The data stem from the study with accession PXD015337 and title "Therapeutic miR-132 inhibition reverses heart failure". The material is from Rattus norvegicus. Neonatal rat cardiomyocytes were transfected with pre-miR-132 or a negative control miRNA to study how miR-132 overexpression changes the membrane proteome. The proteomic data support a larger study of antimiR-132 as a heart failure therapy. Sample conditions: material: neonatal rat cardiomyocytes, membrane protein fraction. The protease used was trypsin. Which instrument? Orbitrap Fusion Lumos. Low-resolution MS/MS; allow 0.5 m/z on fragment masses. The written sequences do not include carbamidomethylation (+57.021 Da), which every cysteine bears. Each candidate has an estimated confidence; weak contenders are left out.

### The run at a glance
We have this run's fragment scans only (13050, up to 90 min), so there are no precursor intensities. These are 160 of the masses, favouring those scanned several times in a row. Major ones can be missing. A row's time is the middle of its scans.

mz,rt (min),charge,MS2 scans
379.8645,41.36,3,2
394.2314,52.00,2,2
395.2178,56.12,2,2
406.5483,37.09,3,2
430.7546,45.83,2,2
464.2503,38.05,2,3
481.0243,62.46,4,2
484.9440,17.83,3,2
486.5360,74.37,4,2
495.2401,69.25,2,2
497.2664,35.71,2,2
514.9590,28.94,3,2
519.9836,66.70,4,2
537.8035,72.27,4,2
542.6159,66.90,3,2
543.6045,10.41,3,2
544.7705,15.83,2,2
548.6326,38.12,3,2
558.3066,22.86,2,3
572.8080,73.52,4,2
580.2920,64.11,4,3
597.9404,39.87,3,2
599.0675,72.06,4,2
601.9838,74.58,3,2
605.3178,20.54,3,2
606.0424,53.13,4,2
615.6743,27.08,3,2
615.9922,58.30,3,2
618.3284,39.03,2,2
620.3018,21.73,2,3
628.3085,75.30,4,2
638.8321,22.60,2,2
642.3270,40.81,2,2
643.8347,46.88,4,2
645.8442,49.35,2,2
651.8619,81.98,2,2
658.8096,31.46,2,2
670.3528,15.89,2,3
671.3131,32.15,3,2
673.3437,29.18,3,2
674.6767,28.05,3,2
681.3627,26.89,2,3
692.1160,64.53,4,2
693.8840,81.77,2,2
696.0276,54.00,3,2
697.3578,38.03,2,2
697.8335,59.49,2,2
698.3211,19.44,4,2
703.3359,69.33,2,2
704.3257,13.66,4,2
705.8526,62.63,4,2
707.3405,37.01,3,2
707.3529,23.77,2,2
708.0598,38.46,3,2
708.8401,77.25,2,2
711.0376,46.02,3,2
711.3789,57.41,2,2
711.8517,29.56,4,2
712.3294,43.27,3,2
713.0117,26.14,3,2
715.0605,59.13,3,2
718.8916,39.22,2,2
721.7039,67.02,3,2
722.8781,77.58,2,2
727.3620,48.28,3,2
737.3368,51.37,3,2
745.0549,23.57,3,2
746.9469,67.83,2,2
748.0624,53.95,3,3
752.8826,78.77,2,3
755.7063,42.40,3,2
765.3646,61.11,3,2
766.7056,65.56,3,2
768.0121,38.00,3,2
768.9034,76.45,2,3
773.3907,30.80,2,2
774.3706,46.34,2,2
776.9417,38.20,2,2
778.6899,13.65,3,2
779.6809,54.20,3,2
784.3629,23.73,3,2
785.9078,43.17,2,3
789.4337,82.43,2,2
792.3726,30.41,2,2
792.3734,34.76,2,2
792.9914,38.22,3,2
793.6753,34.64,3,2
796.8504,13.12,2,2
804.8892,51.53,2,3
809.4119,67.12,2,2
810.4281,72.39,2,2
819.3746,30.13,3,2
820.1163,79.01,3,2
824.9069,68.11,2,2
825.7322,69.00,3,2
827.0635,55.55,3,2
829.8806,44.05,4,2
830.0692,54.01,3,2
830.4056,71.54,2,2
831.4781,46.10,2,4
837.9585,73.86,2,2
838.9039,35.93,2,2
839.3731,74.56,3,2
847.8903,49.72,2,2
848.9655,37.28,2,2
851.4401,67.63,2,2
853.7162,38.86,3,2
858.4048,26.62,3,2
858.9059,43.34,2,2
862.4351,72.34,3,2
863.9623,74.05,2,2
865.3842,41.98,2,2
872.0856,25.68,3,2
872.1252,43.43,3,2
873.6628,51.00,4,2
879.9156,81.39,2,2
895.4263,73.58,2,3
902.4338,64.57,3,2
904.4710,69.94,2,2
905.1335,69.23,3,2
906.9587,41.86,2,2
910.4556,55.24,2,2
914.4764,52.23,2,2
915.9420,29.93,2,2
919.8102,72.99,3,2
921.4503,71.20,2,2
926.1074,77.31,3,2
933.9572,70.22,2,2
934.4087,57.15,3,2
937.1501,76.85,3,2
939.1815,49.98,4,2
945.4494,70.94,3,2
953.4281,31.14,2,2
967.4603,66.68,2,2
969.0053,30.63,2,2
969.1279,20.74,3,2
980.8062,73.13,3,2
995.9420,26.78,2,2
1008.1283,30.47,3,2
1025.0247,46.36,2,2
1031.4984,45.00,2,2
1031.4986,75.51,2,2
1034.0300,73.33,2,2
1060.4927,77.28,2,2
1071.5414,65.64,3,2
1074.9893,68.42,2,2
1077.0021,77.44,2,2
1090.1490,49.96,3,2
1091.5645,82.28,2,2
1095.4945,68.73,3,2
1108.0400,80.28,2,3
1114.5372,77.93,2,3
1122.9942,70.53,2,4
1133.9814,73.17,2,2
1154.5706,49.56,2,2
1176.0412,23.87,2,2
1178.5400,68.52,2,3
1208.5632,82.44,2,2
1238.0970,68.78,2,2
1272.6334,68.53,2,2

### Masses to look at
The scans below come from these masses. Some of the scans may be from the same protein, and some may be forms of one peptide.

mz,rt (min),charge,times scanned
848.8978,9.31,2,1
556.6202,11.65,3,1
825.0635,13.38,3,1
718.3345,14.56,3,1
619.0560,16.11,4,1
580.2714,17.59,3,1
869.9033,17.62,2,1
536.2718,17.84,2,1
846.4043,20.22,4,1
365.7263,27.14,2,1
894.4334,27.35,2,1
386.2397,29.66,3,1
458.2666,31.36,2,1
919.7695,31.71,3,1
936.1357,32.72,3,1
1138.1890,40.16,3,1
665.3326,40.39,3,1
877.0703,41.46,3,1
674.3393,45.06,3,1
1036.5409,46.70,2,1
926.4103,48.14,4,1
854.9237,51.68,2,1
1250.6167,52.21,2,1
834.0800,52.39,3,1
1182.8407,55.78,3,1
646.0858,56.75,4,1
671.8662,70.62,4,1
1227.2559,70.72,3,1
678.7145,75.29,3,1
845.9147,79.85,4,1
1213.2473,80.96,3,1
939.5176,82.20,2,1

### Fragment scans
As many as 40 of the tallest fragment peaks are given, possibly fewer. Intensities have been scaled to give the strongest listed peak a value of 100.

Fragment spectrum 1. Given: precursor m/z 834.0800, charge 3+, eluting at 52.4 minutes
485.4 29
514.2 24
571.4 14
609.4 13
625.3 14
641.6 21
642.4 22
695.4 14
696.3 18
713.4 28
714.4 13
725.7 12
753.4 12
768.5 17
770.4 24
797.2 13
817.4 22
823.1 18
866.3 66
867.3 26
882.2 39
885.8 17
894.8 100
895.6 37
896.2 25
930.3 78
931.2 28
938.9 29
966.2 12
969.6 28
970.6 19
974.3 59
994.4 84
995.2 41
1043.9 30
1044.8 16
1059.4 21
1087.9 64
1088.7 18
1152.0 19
Top hit: GNDGAVGAAGPPGPTGPTGPPGFPGAAGAK
Match confidence: 90%
Source protein: Collagen alpha-1(I) chain (Col1a1, P02454)
What each peak is: 571.4 [y_7], 969.6 [y_11], 485.4 [y_11²⁺], 641.6 [y_15²⁺], 817.4 [y_19²⁺], 866.3 [y_20²⁺], 894.8 [y_21²⁺], 930.3 [y_22²⁺], 994.4 [y_24²⁺], 1043.9 [y_25²⁺], 514.2 [b_6], 642.4 [b_8], 713.4 [b_9], 770.4 [b_10], 625.3 [b_8-NH3], 695.4 [b_9-H2O], 696.3 [b_9-NH3], 753.4 [b_10-NH3], 714.4 [b_9 iso1], 970.6 [y_11 iso1]

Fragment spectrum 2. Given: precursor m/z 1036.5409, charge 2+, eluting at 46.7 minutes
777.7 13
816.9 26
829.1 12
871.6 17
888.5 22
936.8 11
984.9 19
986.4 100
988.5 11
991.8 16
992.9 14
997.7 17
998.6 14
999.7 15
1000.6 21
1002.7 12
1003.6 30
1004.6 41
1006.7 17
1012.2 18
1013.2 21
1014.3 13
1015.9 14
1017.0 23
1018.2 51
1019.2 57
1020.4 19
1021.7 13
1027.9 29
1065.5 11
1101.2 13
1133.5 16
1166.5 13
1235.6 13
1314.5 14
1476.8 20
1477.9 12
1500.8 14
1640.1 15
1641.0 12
Top hit: SLLLQGSNEIELRGEGNSR
Match confidence: 90%
Source protein: Collagen alpha-1(I) chain (Col1a1, P02454)
What each peak is: 888.5 [y_8], 936.8 [y_17²⁺], 1640.1 [b_15], 1000.6 [y_9-NH3], 1500.8 [y_14-NH3], 1027.9 [parent-H2O²⁺], 1641.0 [b_15 iso1]

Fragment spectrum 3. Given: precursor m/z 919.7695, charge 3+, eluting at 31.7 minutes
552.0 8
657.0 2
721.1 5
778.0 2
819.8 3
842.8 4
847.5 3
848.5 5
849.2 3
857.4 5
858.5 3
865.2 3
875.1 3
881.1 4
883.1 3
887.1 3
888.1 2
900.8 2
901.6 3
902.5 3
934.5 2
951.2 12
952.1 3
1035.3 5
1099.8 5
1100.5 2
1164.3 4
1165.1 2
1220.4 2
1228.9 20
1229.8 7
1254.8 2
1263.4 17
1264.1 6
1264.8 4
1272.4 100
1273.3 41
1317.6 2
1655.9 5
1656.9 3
Top hit: KTMKETQSPAPLQNSSGDPAEEESPV
Match confidence: 99%
Source protein: Monocarboxylate transporter 1 (Slc16a1, P53987)
What each peak is: 857.4 [y_8], 1317.6 [y_13], 1655.9 [y_16], 1264.8 [y_24²⁺], 847.5 [b_7], 934.5 [b_8], 552.0 [b_10²⁺], 657.0 [b_12²⁺], 721.1 [b_13²⁺], 778.0 [b_14²⁺], 865.2 [b_16²⁺], 951.2 [b_18²⁺], 1035.3 [b_20²⁺], 1099.8 [b_21²⁺], 1164.3 [b_22²⁺], 1228.9 [b_23²⁺], 1272.4 [b_24²⁺], 1263.4 [b_24-H2O²⁺ or b_24-NH3²⁺], 858.5 [y_8 iso1], 1656.9 [y_16 iso1]

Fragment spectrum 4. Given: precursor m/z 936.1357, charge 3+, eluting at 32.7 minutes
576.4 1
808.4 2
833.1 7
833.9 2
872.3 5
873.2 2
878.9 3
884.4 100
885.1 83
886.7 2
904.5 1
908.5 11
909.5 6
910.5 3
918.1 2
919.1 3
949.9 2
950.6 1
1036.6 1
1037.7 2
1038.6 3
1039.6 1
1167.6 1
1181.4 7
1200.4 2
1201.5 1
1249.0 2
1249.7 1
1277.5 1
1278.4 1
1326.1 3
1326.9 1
Top hit: GVPGPPGAVGPAGKDGEAGAQGAPGPAGPAGER
Match confidence: 90%
Source protein: Collagen alpha-1(I) chain (Col1a1, P02454)
What each peak is: 908.5 [y_10], 1249.0 [y_29²⁺], 1326.1 [y_31²⁺], 884.4 [y_31³⁺], 886.7 [b_11], 909.5 [y_10 iso1]

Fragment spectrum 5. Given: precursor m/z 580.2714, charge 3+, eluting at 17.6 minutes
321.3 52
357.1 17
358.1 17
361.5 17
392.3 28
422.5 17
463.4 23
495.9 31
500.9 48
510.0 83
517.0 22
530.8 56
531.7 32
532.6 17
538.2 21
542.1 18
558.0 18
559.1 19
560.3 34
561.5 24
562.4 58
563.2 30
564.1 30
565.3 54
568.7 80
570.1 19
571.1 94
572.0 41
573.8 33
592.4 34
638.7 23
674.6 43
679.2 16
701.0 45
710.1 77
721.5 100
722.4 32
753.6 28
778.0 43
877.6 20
Top hit: SKTDEATEGVEEAASSK
Match confidence: 99%
Source protein: Nucleolar RNA helicase 2 (Ddx21, Q3B8Q1)
What each peak is: 321.3 [y_3], 392.3 [y_4], 463.4 [y_5], 592.4 [y_6], 721.5 [y_7], 361.5 [y_7²⁺], 877.6 [y_9], 510.0 [b_10²⁺], 638.7 [b_12²⁺], 674.6 [b_13²⁺], 710.1 [b_14²⁺], 753.6 [b_15²⁺ or y_15-H2O²⁺], 722.4 [y_7 iso1]

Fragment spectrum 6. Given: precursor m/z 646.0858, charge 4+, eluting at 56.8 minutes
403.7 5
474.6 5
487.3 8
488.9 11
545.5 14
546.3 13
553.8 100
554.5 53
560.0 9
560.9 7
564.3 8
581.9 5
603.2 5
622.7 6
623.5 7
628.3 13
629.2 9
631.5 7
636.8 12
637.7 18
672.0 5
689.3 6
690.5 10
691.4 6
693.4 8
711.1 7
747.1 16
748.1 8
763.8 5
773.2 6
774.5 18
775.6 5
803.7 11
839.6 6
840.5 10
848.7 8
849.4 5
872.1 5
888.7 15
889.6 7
Top hit: RCLGPPSAHLLSEELDLEFNKR
Match confidence: 99%
Source protein: Prolyl 3-hydroxylase 1 (P3h1, Q9R1J8)
What each peak is: 564.3 [y_4], 693.4 [y_5], 690.5 [y_11²⁺], 747.1 [y_12²⁺], 803.7 [y_13²⁺], 872.1 [y_14²⁺], 487.3 [b_4], 839.6 [b_8], 488.9 [b_9²⁺], 545.5 [b_10²⁺], 774.5 [b_14²⁺], 554.5 [b_15³⁺], 888.7 [b_16²⁺]

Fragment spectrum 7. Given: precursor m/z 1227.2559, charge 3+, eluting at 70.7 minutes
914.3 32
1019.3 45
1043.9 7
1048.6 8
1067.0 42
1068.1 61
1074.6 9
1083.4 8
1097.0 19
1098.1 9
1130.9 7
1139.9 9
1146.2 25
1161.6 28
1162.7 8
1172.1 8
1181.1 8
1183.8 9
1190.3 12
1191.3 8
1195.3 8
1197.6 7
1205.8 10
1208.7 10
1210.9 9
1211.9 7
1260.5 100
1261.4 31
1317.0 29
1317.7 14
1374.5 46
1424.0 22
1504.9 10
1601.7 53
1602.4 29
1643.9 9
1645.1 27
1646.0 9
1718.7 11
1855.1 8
Top hit: MLFSPEEVDLPQEQPLPDQQGSPKPGEESLSDR
Match confidence: 90%
Source protein: Prolyl 3-hydroxylase 1 (P3h1, Q9R1J8)
What each peak is: 914.3 [y_17²⁺], 1019.3 [y_19²⁺], 1083.4 [y_20²⁺], 1260.5 [y_23²⁺], 1317.0 [y_24²⁺], 1374.5 [y_25²⁺], 1424.0 [y_26²⁺], 1601.7 [y_29²⁺], 1068.1 [y_29³⁺], 1645.1 [y_30²⁺], 1097.0 [y_30³⁺], 1718.7 [y_31²⁺], 1146.2 [y_31³⁺], 1183.8 [y_32³⁺], 1048.6 [b_9], 1190.3 [b_21²⁺], 1197.6 [y_11-NH3], 1181.1 [b_21-H2O²⁺], 1161.6 [b_10 or b_20²⁺]

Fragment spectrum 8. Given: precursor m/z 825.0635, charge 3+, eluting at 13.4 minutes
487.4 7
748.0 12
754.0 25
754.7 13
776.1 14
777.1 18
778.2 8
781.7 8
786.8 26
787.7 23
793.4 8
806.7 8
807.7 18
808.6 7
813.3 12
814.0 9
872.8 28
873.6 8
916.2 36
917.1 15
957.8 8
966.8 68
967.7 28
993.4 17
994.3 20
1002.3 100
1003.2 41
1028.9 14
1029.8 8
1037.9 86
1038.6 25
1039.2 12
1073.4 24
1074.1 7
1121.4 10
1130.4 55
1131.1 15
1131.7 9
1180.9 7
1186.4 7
Top hit: LTNAAATSGDGYRGQTSPHTPNEK
Match confidence: 90%
Source protein: Prolyl 3-hydroxylase 1 (P3h1, Q9R1J8)
What each peak is: 487.4 [y_4], 786.8 [y_14²⁺], 872.8 [y_16²⁺], 916.2 [y_17²⁺], 966.8 [y_18²⁺], 1002.3 [y_19²⁺], 1037.9 [y_20²⁺], 1073.4 [y_21²⁺], 1130.4 [y_22²⁺], 754.0 [y_22³⁺], 1180.9 [y_23²⁺], 994.3 [b_20²⁺]

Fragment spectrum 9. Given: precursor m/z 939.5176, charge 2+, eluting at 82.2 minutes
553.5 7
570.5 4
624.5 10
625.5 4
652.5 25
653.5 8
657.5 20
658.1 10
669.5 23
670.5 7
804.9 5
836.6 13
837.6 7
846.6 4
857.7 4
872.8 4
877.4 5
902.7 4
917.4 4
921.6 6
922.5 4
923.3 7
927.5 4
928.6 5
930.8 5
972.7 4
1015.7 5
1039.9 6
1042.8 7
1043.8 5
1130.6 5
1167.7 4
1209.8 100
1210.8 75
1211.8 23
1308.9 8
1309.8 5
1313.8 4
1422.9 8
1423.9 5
Top hit: VGLWNVPYISQAYVIR
Match confidence: 90%
Source protein: Multifunctional procollagen lysine hydroxylase and glycosyltransferase LH3 (Plod3, Q5U367)
What each peak is: 836.6 [y_7], 1209.8 [y_10], 1308.9 [y_11], 1422.9 [y_12], 570.5 [b_5], 669.5 [b_6], 1042.8 [b_9], 553.5 [b_5-NH3], 652.5 [b_6-NH3], 930.8 [parent-H2O²⁺], 653.5 [b_6-NH3 iso1], 670.5 [b_6 iso1], 837.6 [y_7 iso1], 1043.8 [b_9 iso1], 1210.8 [y_10 iso1], 1309.8 [y_11 iso1], 1423.9 [y_12 iso1]

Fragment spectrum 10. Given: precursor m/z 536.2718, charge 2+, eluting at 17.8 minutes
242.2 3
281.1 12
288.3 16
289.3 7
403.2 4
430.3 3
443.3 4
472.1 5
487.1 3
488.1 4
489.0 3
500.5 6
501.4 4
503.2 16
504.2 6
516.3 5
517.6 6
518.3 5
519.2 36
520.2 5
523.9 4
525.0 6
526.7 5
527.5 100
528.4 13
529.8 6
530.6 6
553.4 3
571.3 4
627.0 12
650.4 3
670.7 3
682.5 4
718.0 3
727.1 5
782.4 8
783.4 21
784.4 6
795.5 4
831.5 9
Top hit: ELEEAPDIR
Match confidence: 65%
Source protein: RNA polymerase II subunit A C-terminal domain phosphatase (Ctdp1, A0A0G2K0J7), if the peptide is right
What each peak is: 288.3 [y_2], 403.2 [y_3], 500.5 [y_4], 571.3 [y_5], 553.4 [y_5-H2O], 682.5 [y_6-H2O], 527.5 [parent-H2O²⁺]

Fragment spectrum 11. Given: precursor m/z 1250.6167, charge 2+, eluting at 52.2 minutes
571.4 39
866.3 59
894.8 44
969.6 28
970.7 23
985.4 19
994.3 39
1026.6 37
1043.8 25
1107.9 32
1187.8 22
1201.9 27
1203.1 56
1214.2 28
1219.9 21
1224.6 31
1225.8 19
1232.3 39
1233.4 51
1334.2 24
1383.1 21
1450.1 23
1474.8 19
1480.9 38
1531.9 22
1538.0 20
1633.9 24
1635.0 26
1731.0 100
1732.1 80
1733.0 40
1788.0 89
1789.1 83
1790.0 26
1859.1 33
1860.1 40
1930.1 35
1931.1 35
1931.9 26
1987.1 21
The same neutral mass as scan 1, in a different charge state and at about the same time. The peaks in common include that scan's y_7, y_11, y_20²⁺, y_21²⁺, y_24²⁺ and y_25²⁺.
Top hit: GNDGAVGAAGPPGPTGPTGPPGFPGAAGAK
Match confidence: 90%
Source protein: Collagen alpha-1(I) chain (Col1a1, P02454)
What each peak is: 571.4 [y_7], 969.6 [y_11], 1026.6 [y_12], 1224.6 [y_14], 1633.9 [y_19], 1731.0 [y_20], 866.3 [y_20²⁺], 1788.0 [y_21], 894.8 [y_21²⁺], 1859.1 [y_22], 1930.1 [y_23], 1987.1 [y_24], 994.3 [y_24²⁺], 1043.8 [y_25²⁺], 1107.9 [y_27²⁺], 1474.8 [b_18], 1531.9 [b_19], 985.4 [y_24-H2O²⁺], 1225.8 [y_14 iso1], 1635.0 [y_19 iso1], 1732.1 [y_20 iso1], 1789.1 [y_21 iso1], 1860.1 [y_22 iso1], 1931.1 [y_23 iso1]

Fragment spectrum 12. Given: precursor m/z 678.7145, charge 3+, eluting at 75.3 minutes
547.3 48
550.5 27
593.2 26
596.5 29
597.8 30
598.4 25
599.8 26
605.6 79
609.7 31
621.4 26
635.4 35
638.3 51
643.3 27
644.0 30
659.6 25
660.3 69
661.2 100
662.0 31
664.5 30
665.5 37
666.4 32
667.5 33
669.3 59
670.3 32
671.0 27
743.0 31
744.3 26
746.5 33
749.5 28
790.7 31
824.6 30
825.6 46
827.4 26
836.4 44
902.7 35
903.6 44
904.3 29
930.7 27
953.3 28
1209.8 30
Compared with scan 9, this peptide measures about 156.10 Da heavier. Shared peaks include that scan's y_7 and y_10. Shifted by that mass: that scan's b_6 to 825.6 (b_7 here).
Top hit: RVGLWNVPYISQAYVIR
Match confidence: 90%
Source protein: Multifunctional procollagen lysine hydroxylase and glycosyltransferase LH3 (Plod3, Q5U367)
What each peak is: 550.5 [y_4], 621.4 [y_5], 749.5 [y_6], 836.4 [y_7], 1209.8 [y_10], 605.6 [y_10²⁺], 825.6 [b_7], 599.8 [b_10²⁺], 643.3 [b_11²⁺], 743.0 [b_13²⁺], 824.6 [b_14²⁺], 596.5 [y_10-H2O²⁺], 930.7 [b_16²⁺ or y_16-H2O²⁺]

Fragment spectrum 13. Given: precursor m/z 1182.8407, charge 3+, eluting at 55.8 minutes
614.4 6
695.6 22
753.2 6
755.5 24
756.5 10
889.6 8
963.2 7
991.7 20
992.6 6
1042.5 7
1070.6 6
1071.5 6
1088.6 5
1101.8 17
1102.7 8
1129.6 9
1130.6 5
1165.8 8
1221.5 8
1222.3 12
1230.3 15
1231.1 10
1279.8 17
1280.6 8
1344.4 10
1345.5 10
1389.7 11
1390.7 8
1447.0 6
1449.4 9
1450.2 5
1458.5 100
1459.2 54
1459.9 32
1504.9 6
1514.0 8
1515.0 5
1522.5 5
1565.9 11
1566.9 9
Top hit: QGSGSSQPMEVQEGYGFGTDDPYSSAEPHVSGMK
Match confidence: 90%
Source protein: Transcription intermediary factor 1-beta (Trim28, O08629)
What each peak is: 755.5 [y_7], 1042.5 [y_10], 1129.6 [y_11], 1389.7 [y_13], 695.6 [y_13²⁺], 889.6 [y_17²⁺], 963.2 [y_18²⁺], 991.7 [y_19²⁺], 1101.8 [y_21²⁺], 1230.3 [y_23²⁺], 1279.8 [y_24²⁺], 1344.4 [y_25²⁺], 1458.5 [y_27²⁺], 1522.5 [y_28²⁺], 1565.9 [y_29²⁺], 1088.6 [b_11], 1449.4 [y_27-H2O²⁺], 614.4 [b_7-H2O], 1071.5 [b_11-NH3], 756.5 [y_7 iso1], 1130.6 [y_11 iso1], 1390.7 [y_13 iso1]

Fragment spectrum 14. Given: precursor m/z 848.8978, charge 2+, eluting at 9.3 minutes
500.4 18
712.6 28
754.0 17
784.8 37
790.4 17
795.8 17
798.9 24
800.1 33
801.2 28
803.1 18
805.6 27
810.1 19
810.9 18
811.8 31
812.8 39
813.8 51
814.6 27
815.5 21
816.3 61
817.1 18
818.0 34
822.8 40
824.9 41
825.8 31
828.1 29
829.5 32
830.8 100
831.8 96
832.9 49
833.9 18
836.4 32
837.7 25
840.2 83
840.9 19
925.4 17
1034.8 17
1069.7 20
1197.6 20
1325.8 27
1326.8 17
Top hit: EGSPGAEGSPGRDGAPGAK
Match confidence: 90%
Source protein: Collagen alpha-1(I) chain (Col1a1, P02454)
What each peak is: 500.4 [y_6], 925.4 [y_10], 1069.7 [y_12], 712.6 [y_16²⁺], 784.8 [y_18²⁺], 1197.6 [b_13], 1325.8 [b_15], 840.2 [parent-H2O²⁺]

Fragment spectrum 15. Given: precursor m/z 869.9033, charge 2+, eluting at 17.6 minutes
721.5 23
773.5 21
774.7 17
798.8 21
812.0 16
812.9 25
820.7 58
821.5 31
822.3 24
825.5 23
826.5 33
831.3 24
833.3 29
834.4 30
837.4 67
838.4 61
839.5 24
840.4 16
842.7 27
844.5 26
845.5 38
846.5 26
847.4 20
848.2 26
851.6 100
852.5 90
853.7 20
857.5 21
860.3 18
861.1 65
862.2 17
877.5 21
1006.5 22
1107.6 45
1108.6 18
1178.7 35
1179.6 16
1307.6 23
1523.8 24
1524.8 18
Top hit: SKTDEATEGVEEAASSK
Match confidence: 99%
Source protein: Nucleolar RNA helicase 2 (Ddx21, Q3B8Q1)
What each peak is: 721.5 [y_7], 820.7 [y_8], 877.5 [y_9], 1006.5 [y_10], 1107.6 [y_11], 1178.7 [y_12], 1307.6 [y_13], 1523.8 [y_15], 826.5 [y_16²⁺], 844.5 [b_8-H2O], 861.1 [parent-H2O²⁺], 1108.6 [y_11 iso1], 1179.6 [y_12 iso1], 1524.8 [y_15 iso1]

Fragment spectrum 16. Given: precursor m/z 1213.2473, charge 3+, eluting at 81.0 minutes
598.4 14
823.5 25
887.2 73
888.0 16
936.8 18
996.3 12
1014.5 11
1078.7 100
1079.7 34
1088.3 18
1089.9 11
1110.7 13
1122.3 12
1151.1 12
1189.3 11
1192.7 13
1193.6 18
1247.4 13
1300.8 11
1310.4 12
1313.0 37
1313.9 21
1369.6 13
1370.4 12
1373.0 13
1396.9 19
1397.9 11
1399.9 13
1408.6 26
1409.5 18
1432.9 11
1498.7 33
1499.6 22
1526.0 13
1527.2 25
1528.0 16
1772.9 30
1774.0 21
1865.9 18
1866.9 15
Top hit: TGDSGPAGPPGPPGPPGPPGPPSGGYDFSFLPQPPQEK
Match confidence: 90%
Source protein: Collagen alpha-1(I) chain (Col1a1, P02454)
What each peak is: 598.4 [y_5], 823.5 [y_7], 936.8 [y_8], 1432.9 [y_12], 996.3 [y_18²⁺], 1247.4 [y_24²⁺], 1373.0 [y_27²⁺], 1498.7 [y_30²⁺], 1527.2 [y_31²⁺], 1396.9 [b_17], 1408.6 [b_31²⁺], 1300.8 [y_11-NH3], 1397.9 [b_17 iso1]

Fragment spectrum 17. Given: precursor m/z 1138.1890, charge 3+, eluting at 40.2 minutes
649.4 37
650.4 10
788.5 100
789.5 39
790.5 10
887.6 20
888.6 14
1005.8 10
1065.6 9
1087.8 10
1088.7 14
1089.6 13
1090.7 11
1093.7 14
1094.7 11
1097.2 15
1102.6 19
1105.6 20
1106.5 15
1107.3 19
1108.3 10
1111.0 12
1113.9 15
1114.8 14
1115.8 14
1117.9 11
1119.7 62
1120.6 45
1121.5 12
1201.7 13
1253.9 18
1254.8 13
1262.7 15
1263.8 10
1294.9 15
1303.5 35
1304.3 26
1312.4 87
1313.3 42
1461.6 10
Top hit: SEMENQEQIEESKEQESSSGGSLVPTVQESK isolated at M+2
Match confidence: 60%
Source protein: Protein disulfide-isomerase TMX3 (Tmx3, M0R402), if the peptide is right
What each peak is: 788.5 [y_7], 887.6 [y_8], 1087.8 [y_10], 1201.7 [y_12], 1065.6 [y_29³⁺], 1105.6 [b_19²⁺], 1262.7 [b_23²⁺], 1312.4 [b_24²⁺], 789.5 [y_7 iso1], 888.6 [y_8 iso1]

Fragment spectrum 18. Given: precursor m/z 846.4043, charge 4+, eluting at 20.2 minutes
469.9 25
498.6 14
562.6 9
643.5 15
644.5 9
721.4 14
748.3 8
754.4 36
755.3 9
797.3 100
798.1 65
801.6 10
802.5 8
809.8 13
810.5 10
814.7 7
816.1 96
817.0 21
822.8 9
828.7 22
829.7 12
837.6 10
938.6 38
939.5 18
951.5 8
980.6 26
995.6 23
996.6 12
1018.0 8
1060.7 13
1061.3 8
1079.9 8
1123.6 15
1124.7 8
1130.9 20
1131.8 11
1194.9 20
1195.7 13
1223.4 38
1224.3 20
Top hit: GNSGEPGAPGNKGDTGAKGEPGPAGVQGPPGPAGEEGK
Match confidence: 90%
Source protein: Collagen alpha-1(I) chain (Col1a1, P02454)
What each peak is: 938.6 [y_10], 995.6 [y_11], 498.6 [y_11²⁺], 801.6 [y_18²⁺], 980.6 [y_33³⁺], 721.4 [b_25³⁺], 1194.9 [b_27²⁺], 1060.7 [b_36³⁺], 1079.9 [b_37³⁺], 469.9 [y_10²⁺ or b_11²⁺], 562.6 [y_12²⁺ or b_13²⁺], 754.4 [y_25³⁺ or b_26³⁺], 816.1 [y_27³⁺ or b_28³⁺], 1123.6 [y_12 or b_13], 1130.9 [y_25²⁺ or b_26²⁺], 1223.4 [y_27²⁺ or b_28²⁺], 939.5 [y_10 iso1], 996.6 [y_11 iso1]

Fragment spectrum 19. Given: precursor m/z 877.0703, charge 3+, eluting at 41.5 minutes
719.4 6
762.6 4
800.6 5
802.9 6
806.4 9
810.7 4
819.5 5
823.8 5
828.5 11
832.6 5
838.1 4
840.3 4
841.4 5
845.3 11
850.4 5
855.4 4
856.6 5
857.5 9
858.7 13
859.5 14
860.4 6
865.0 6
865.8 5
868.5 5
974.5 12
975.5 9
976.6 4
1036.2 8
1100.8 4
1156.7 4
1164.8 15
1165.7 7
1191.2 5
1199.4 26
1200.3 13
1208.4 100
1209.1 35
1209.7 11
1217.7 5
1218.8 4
Against scan 3, this peptide measures about 128.10 Da lighter. Recurring here: scan 3's y_8. Moved by the same mass, divided by the ion's charge: that scan's b_7 to 719.4 (b_6 here), b_8 to 806.4 (b_7 here), b_23²⁺ to 1164.8 (b_22²⁺ here), b_24²⁺ to 1208.4 (b_23²⁺ here).
Top hit: TMKETQSPAPLQNSSGDPAEEESPV
Match confidence: 90%
Source protein: Monocarboxylate transporter 1 (Slc16a1, P53987)
What each peak is: 857.5 [y_8], 719.4 [b_6], 806.4 [b_7], 974.5 [b_9], 1164.8 [b_22²⁺], 1208.4 [b_23²⁺], 1199.4 [y_23²⁺ or b_23-H2O²⁺], 975.5 [b_9 iso1]

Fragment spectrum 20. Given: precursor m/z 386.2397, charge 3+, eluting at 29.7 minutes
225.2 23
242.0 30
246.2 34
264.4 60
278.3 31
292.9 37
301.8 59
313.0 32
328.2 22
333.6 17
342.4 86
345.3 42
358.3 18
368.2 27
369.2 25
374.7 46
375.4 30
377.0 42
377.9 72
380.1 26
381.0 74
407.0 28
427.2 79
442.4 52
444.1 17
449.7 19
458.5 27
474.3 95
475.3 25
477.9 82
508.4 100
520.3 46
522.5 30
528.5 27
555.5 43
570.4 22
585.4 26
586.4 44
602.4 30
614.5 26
Top hit: LKSIIQEVAR
Match confidence: 99%
Source protein: Protein disulfide-isomerase TMX3 (Tmx3, M0R402)
What each peak is: 246.2 [y_2], 345.3 [y_3], 474.3 [y_4], 602.4 [y_5], 301.8 [y_5²⁺], 358.3 [y_6²⁺], 458.5 [y_8²⁺], 522.5 [y_9²⁺], 442.4 [b_4], 555.5 [b_5], 278.3 [b_5²⁺], 342.4 [b_6²⁺], 407.0 [b_7²⁺], 328.2 [y_3-NH3], 225.2 [b_2-NH3], 475.3 [y_4 iso1]

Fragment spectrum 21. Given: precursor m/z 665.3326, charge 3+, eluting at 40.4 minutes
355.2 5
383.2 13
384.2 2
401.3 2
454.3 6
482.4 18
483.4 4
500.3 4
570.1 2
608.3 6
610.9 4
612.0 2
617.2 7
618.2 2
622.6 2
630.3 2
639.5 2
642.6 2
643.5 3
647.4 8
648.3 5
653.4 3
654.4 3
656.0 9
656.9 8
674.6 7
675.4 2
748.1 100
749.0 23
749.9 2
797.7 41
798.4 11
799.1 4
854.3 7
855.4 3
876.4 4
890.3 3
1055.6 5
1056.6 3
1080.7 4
Top hit: ESALVFDPQSSSISNKER
Match confidence: 90%
Source protein: Aminopeptidase N (Anpep, P15684)
What each peak is: 674.6 [y_12²⁺], 748.1 [y_13²⁺], 797.7 [y_14²⁺], 401.3 [b_4], 500.3 [b_5], 647.4 [b_6], 383.2 [b_4-H2O], 482.4 [b_5-H2O], 384.2 [b_4-H2O iso1], 483.4 [b_5-H2O iso1]

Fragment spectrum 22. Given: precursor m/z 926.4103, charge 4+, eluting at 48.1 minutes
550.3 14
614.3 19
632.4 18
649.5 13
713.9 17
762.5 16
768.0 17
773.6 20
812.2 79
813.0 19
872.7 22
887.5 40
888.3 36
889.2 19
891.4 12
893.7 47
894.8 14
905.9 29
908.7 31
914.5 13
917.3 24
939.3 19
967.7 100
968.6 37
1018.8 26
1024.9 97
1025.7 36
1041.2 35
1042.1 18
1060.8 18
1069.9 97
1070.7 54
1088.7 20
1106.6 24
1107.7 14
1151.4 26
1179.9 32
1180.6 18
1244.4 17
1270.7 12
Compared with scan 13, this peptide measures about 156.11 Da heavier. Shifted by that mass, divided by the ion's charge: scan 13's y_13²⁺ to 773.6 (y_14²⁺ here), y_17²⁺ to 967.7 (y_18²⁺ here), y_18²⁺ to 1041.2 (y_19²⁺ here), y_19²⁺ to 1069.9 (y_20²⁺ here), y_21²⁺ to 1179.9 (y_22²⁺ here).
Top hit: QGSGSSQPMEVQEGYGFGTDDPYSSAEPHVSGMKR
Match confidence: 90%
Source protein: Transcription intermediary factor 1-beta (Trim28, O08629)
What each peak is: 773.6 [y_14²⁺], 939.3 [y_17²⁺], 967.7 [y_18²⁺], 1041.2 [y_19²⁺], 1069.9 [y_20²⁺], 1151.4 [y_21²⁺], 768.0 [y_21³⁺], 1179.9 [y_22²⁺], 872.7 [y_24³⁺], 1024.9 [y_28³⁺], 632.4 [b_7], 1180.6 [y_11-H2O], 614.3 [b_7-H2O], 1244.4 [y_23²⁺ or b_24-H2O²⁺]

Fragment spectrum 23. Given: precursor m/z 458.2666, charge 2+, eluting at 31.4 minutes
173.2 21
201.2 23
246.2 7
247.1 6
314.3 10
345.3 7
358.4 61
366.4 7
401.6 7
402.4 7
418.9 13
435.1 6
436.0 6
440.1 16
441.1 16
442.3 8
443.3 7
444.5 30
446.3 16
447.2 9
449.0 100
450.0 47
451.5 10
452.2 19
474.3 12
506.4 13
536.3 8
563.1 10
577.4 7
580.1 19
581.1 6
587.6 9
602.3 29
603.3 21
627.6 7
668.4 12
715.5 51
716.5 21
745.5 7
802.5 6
Compared with scan 20, this peptide measures about 241.18 Da lighter. Recurring here: that scan's y_2, y_3, y_4, y_5 and y_6²⁺. Moved by the same mass: scan 20's b_4 to 201.2 (b_2 here), b_5 to 314.3 (b_3 here).
Top hit: SIIQEVAR
Match confidence: 99%
Source protein: Protein disulfide-isomerase TMX3 (Tmx3, M0R402)
What each peak is: 246.2 [y_2], 345.3 [y_3], 474.3 [y_4], 602.3 [y_5], 715.5 [y_6], 358.4 [y_6²⁺], 201.2 [b_2], 314.3 [b_3], 442.3 [b_4], 173.2 [a_2], 449.0 [parent-H2O²⁺], 716.5 [y_6 iso1]

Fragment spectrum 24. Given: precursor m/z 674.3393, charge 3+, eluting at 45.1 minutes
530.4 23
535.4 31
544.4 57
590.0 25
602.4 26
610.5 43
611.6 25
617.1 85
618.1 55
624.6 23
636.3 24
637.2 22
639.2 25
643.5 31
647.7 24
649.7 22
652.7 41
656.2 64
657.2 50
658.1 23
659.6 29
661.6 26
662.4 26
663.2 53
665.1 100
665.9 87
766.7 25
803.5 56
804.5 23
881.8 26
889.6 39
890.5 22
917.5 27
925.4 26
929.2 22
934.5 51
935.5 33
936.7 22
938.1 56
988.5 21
Top hit: FKTPEDAQAVMNAQTEIK
Match confidence: 99%
Source protein: La-related protein 7 (Larp7, Q5XI01)
What each peak is: 803.5 [y_7], 934.5 [y_8], 617.1 [y_11²⁺], 652.7 [y_12²⁺], 917.5 [b_8], 988.5 [b_9], 544.4 [b_10²⁺], 766.7 [b_14²⁺], 881.8 [b_16²⁺], 804.5 [y_7 iso1], 935.5 [y_8 iso1]

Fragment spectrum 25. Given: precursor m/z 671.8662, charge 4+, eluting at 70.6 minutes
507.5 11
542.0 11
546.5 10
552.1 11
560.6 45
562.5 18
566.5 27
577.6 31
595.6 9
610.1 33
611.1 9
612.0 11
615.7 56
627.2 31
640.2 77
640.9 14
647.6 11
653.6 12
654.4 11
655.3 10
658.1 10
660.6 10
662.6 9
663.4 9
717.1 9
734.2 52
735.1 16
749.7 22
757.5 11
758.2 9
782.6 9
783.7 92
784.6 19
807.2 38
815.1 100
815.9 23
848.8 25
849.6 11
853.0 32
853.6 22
Top hit: GANPVNPDKLLVITVATAETEGYRR
Match confidence: 90%
Source protein: Multifunctional procollagen lysine hydroxylase and glycosyltransferase LH3 (Plod3, Q5U367)
What each peak is: 734.2 [y_13²⁺], 783.7 [y_14²⁺], 815.1 [y_22³⁺], 610.1 [b_12²⁺], 717.1 [b_14²⁺], 560.6 [b_11²⁺ or y_15³⁺], 853.0 [b_17²⁺ or y_23³⁺]

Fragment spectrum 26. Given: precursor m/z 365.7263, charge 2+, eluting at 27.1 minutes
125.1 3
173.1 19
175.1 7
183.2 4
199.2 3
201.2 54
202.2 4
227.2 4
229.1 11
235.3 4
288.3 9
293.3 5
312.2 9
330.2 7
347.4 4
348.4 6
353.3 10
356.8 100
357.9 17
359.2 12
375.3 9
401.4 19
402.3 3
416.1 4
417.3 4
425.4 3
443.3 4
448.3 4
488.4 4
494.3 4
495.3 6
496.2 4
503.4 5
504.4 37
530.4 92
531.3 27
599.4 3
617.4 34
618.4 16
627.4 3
Top hit: ISSKPAK
Match confidence: 95%
Source protein: Parathyroid hormone 2 receptor (Pth2r, P70555) (or a close relative)
What each peak is: 443.3 [y_4], 530.4 [y_5], 617.4 [y_6], 201.2 [b_2], 288.3 [b_3], 599.4 [y_6-H2O], 183.2 [b_2-H2O], 495.3 [b_5-H2O], 173.1 [a_2], 356.8 [parent-H2O²⁺], 531.3 [y_5 iso1], 618.4 [y_6 iso1]

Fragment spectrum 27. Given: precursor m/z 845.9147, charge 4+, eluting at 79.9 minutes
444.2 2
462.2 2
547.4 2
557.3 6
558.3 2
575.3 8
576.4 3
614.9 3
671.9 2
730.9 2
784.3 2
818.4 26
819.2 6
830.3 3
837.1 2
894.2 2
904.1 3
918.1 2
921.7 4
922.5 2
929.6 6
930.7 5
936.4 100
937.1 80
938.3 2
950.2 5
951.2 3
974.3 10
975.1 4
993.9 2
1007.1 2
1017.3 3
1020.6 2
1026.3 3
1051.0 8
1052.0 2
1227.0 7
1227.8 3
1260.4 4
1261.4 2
Top hit: CATELPWAPDLDLGPASSLNHDPGAAALHDLR
Match confidence: 90%
Source protein: Prolyl 3-hydroxylase 1 (P3h1, Q9R1J8)
What each peak is: 1020.6 [y_10], 921.7 [y_18²⁺], 950.2 [y_19²⁺], 1227.0 [y_24²⁺], 818.4 [y_24³⁺], 936.4 [y_27³⁺], 974.3 [y_28³⁺], 1051.0 [y_30³⁺], 462.2 [b_4], 575.3 [b_5], 929.6 [b_8], 444.2 [b_4-H2O], 557.3 [b_5-H2O], 558.3 [b_5-H2O iso1], 576.4 [b_5 iso1]

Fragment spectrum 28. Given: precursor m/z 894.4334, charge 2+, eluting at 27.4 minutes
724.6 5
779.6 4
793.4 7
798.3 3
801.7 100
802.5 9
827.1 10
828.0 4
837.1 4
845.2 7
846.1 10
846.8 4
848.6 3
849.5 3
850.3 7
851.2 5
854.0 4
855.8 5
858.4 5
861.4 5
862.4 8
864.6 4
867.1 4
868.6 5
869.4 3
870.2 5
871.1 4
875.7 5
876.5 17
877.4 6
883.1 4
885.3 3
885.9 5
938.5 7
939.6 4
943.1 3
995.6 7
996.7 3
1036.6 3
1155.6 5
Relative to scan 18, the neutral mass is about 1594.74 Da lighter. Recurring here: scan 18's y_10, y_11 and y_18²⁺.
Top hit: GEPGPAGVQGPPGPAGEEGK
Match confidence: 60%
Source protein: Collagen alpha-1(I) chain (Col1a1, P02454), if the peptide is right
What each peak is: 938.5 [y_10], 995.6 [y_11], 801.7 [y_18²⁺], 793.4 [b_9], 850.3 [b_10], 939.6 [y_10 iso1], 996.7 [y_11 iso1]

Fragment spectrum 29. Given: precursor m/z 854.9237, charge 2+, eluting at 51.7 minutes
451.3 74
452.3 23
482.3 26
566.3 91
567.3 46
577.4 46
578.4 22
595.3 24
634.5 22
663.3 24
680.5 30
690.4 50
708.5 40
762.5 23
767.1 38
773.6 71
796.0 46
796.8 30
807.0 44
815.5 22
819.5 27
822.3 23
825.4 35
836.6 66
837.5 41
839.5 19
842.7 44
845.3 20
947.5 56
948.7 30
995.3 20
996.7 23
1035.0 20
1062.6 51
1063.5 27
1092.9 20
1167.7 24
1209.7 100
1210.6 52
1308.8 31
Top hit: ESALVFDPQSSSISNK
Match confidence: 90%
Source protein: Aminopeptidase N (Anpep, P15684)
What each peak is: 947.5 [y_9], 1062.6 [y_10], 1209.7 [y_11], 1308.8 [y_12], 762.5 [b_7], 482.3 [b_5-H2O], 948.7 [y_9 iso1], 1063.5 [y_10 iso1], 1210.6 [y_11 iso1]

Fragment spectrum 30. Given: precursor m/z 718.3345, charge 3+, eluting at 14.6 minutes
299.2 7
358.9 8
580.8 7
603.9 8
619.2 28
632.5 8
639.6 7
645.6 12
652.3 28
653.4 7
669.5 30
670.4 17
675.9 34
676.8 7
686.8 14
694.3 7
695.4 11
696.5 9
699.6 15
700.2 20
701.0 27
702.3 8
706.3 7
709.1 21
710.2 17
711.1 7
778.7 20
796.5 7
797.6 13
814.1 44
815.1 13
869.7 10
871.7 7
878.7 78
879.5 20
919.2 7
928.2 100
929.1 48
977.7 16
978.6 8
Top hit: GAAVVEAEHEEGEEGREAAGR
Match confidence: 90%
Source protein: Piezo-type mechanosensitive ion channel component 1 (Piezo1, Q0KL00)
What each peak is: 358.9 [y_7²⁺], 580.8 [y_11²⁺], 645.6 [y_12²⁺], 778.7 [y_14²⁺], 814.1 [y_15²⁺], 878.7 [y_16²⁺], 928.2 [y_17²⁺], 619.2 [y_17³⁺], 977.7 [y_18²⁺], 652.3 [y_18³⁺], 675.9 [y_19³⁺], 699.6 [y_20³⁺], 299.2 [b_4]

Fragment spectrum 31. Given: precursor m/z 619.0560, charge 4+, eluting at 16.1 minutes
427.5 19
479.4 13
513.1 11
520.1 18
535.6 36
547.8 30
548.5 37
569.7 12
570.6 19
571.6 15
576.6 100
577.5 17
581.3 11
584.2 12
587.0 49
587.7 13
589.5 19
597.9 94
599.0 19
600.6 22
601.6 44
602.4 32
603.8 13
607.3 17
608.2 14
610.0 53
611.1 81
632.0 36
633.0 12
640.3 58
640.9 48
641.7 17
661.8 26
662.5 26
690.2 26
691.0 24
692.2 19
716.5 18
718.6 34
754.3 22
Top hit: GDTGAKGEPGPAGVQGPPGPAGEEGKR
Match confidence: 90%
Source protein: Collagen alpha-1(I) chain (Col1a1, P02454)
What each peak is: 640.3 [y_13²⁺], 718.6 [y_15²⁺], 535.6 [y_17³⁺], 548.5 [b_13²⁺], 597.9 [b_14²⁺], 661.8 [b_15²⁺], 690.2 [y_14²⁺ or b_16²⁺]

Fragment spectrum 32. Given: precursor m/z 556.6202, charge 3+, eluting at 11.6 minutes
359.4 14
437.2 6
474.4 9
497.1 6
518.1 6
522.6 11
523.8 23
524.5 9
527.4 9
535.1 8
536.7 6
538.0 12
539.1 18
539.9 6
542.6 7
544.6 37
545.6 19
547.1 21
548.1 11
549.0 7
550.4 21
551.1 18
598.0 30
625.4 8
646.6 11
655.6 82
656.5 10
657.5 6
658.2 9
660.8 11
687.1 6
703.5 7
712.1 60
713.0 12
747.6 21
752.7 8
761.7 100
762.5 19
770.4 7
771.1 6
Top hit: HSERDRVQADDLVK
Match confidence: 99%
Source protein: Prolyl 3-hydroxylase 1 (P3h1, Q9R1J8)
What each peak is: 359.4 [y_3], 474.4 [y_4], 522.6 [y_9²⁺], 658.2 [y_11²⁺], 625.4 [b_5], 598.0 [b_10²⁺], 655.6 [b_11²⁺], 712.1 [b_12²⁺], 761.7 [b_13²⁺], 646.6 [b_11-H2O²⁺], 551.1 [parent-H2O³⁺]

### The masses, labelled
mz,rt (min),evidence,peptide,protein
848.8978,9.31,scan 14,EGSPGAEGSPGRDGAPGAK,Col1a1
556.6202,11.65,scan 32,HSERDRVQADDLVK,P3h1
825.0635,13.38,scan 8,LTNAAATSGDGYRGQTSPHTPNEK,P3h1
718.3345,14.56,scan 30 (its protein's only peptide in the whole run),GAAVVEAEHEEGEEGREAAGR,Piezo1 (rests on one peptide)
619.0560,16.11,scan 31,GDTGAKGEPGPAGVQGPPGPAGEEGKR,Col1a1
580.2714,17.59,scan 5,SKTDEATEGVEEAASSK,Ddx21
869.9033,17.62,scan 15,SKTDEATEGVEEAASSK,Ddx21
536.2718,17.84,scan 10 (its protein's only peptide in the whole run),ELEEAPDIR (uncertain),"Ctdp1, if the peptide is right (rests on one peptide)"
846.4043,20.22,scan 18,GNSGEPGAPGNKGDTGAKGEPGPAGVQGPPGPAGEEGK,Col1a1
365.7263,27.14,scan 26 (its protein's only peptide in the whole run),ISSKPAK,Pth2r (or a close relative) (rests on one peptide)
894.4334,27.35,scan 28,GEPGPAGVQGPPGPAGEEGK (uncertain),"Col1a1, if the peptide is right"
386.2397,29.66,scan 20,LKSIIQEVAR,Tmx3
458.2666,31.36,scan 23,SIIQEVAR,Tmx3
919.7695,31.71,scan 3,KTMKETQSPAPLQNSSGDPAEEESPV,Slc16a1
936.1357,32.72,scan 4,GVPGPPGAVGPAGKDGEAGAQGAPGPAGPAGER,Col1a1
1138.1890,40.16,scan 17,SEMENQEQIEESKEQESSSGGSLVPTVQESK isolated at M+2 (uncertain),"Tmx3, if the peptide is right"
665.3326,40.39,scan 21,ESALVFDPQSSSISNKER,Anpep
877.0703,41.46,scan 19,TMKETQSPAPLQNSSGDPAEEESPV,Slc16a1
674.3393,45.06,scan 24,FKTPEDAQAVMNAQTEIK,Larp7
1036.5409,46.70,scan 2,SLLLQGSNEIELRGEGNSR,Col1a1
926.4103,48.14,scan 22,QGSGSSQPMEVQEGYGFGTDDPYSSAEPHVSGMKR,Trim28
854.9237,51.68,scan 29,ESALVFDPQSSSISNK,Anpep
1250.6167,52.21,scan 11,GNDGAVGAAGPPGPTGPTGPPGFPGAAGAK,Col1a1
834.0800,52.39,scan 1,GNDGAVGAAGPPGPTGPTGPPGFPGAAGAK,Col1a1
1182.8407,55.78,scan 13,QGSGSSQPMEVQEGYGFGTDDPYSSAEPHVSGMK,Trim28
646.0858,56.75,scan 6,RCLGPPSAHLLSEELDLEFNKR,P3h1
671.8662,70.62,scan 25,GANPVNPDKLLVITVATAETEGYRR,Plod3
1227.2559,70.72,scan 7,MLFSPEEVDLPQEQPLPDQQGSPKPGEESLSDR,P3h1
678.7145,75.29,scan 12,RVGLWNVPYISQAYVIR,Plod3
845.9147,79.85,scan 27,CATELPWAPDLDLGPASSLNHDPGAAALHDLR,P3h1
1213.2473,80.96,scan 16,TGDSGPAGPPGPPGPPGPPGPPSGGYDFSFLPQPPQEK,Col1a1
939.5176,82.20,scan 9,VGLWNVPYISQAYVIR,Plod3

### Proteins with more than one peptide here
- Scans 1, 2, 4, 11, 14, 16, 18 and 31: 7 peptides of Collagen alpha-1(I) chain (Col1a1, P02454). These scans cover residues 312-341, 420-458, 588-620, 1004-1022, 1160-1197 and 1376-1394 of its 1453 residues. Scan 28 may belong here too.
- Scans 3 and 19: 2 peptides of Monocarboxylate transporter 1 (Slc16a1, P53987). These scans cover residues 469-494 of its 494 residues.
- Scans 6, 7, 8, 27 and 32: 5 peptides of Prolyl 3-hydroxylase 1 (P3h1, Q9R1J8). These scans cover residues 69-100, 114-135, 481-504 and 674-720 of its 728 residues.
- Scans 9, 12 and 25: 3 peptides of Multifunctional procollagen lysine hydroxylase and glycosyltransferase LH3 (Plod3, Q5U367). These scans cover residues 33-57 and 455-471 of its 741 residues.
- Scans 13 and 22: 2 peptides of Transcription intermediary factor 1-beta (Trim28, O08629). These scans cover residues 437-471 of its 835 residues.
- Scans 20 and 23: 2 peptides of Protein disulfide-isomerase TMX3 (Tmx3, M0R402). These scans cover residues 283-292 of its 470 residues. Scan 17 may belong here too.
- Scans 21 and 29: 2 peptides of Aminopeptidase N (Anpep, P15684). These scans cover residues 363-380 of its 965 residues.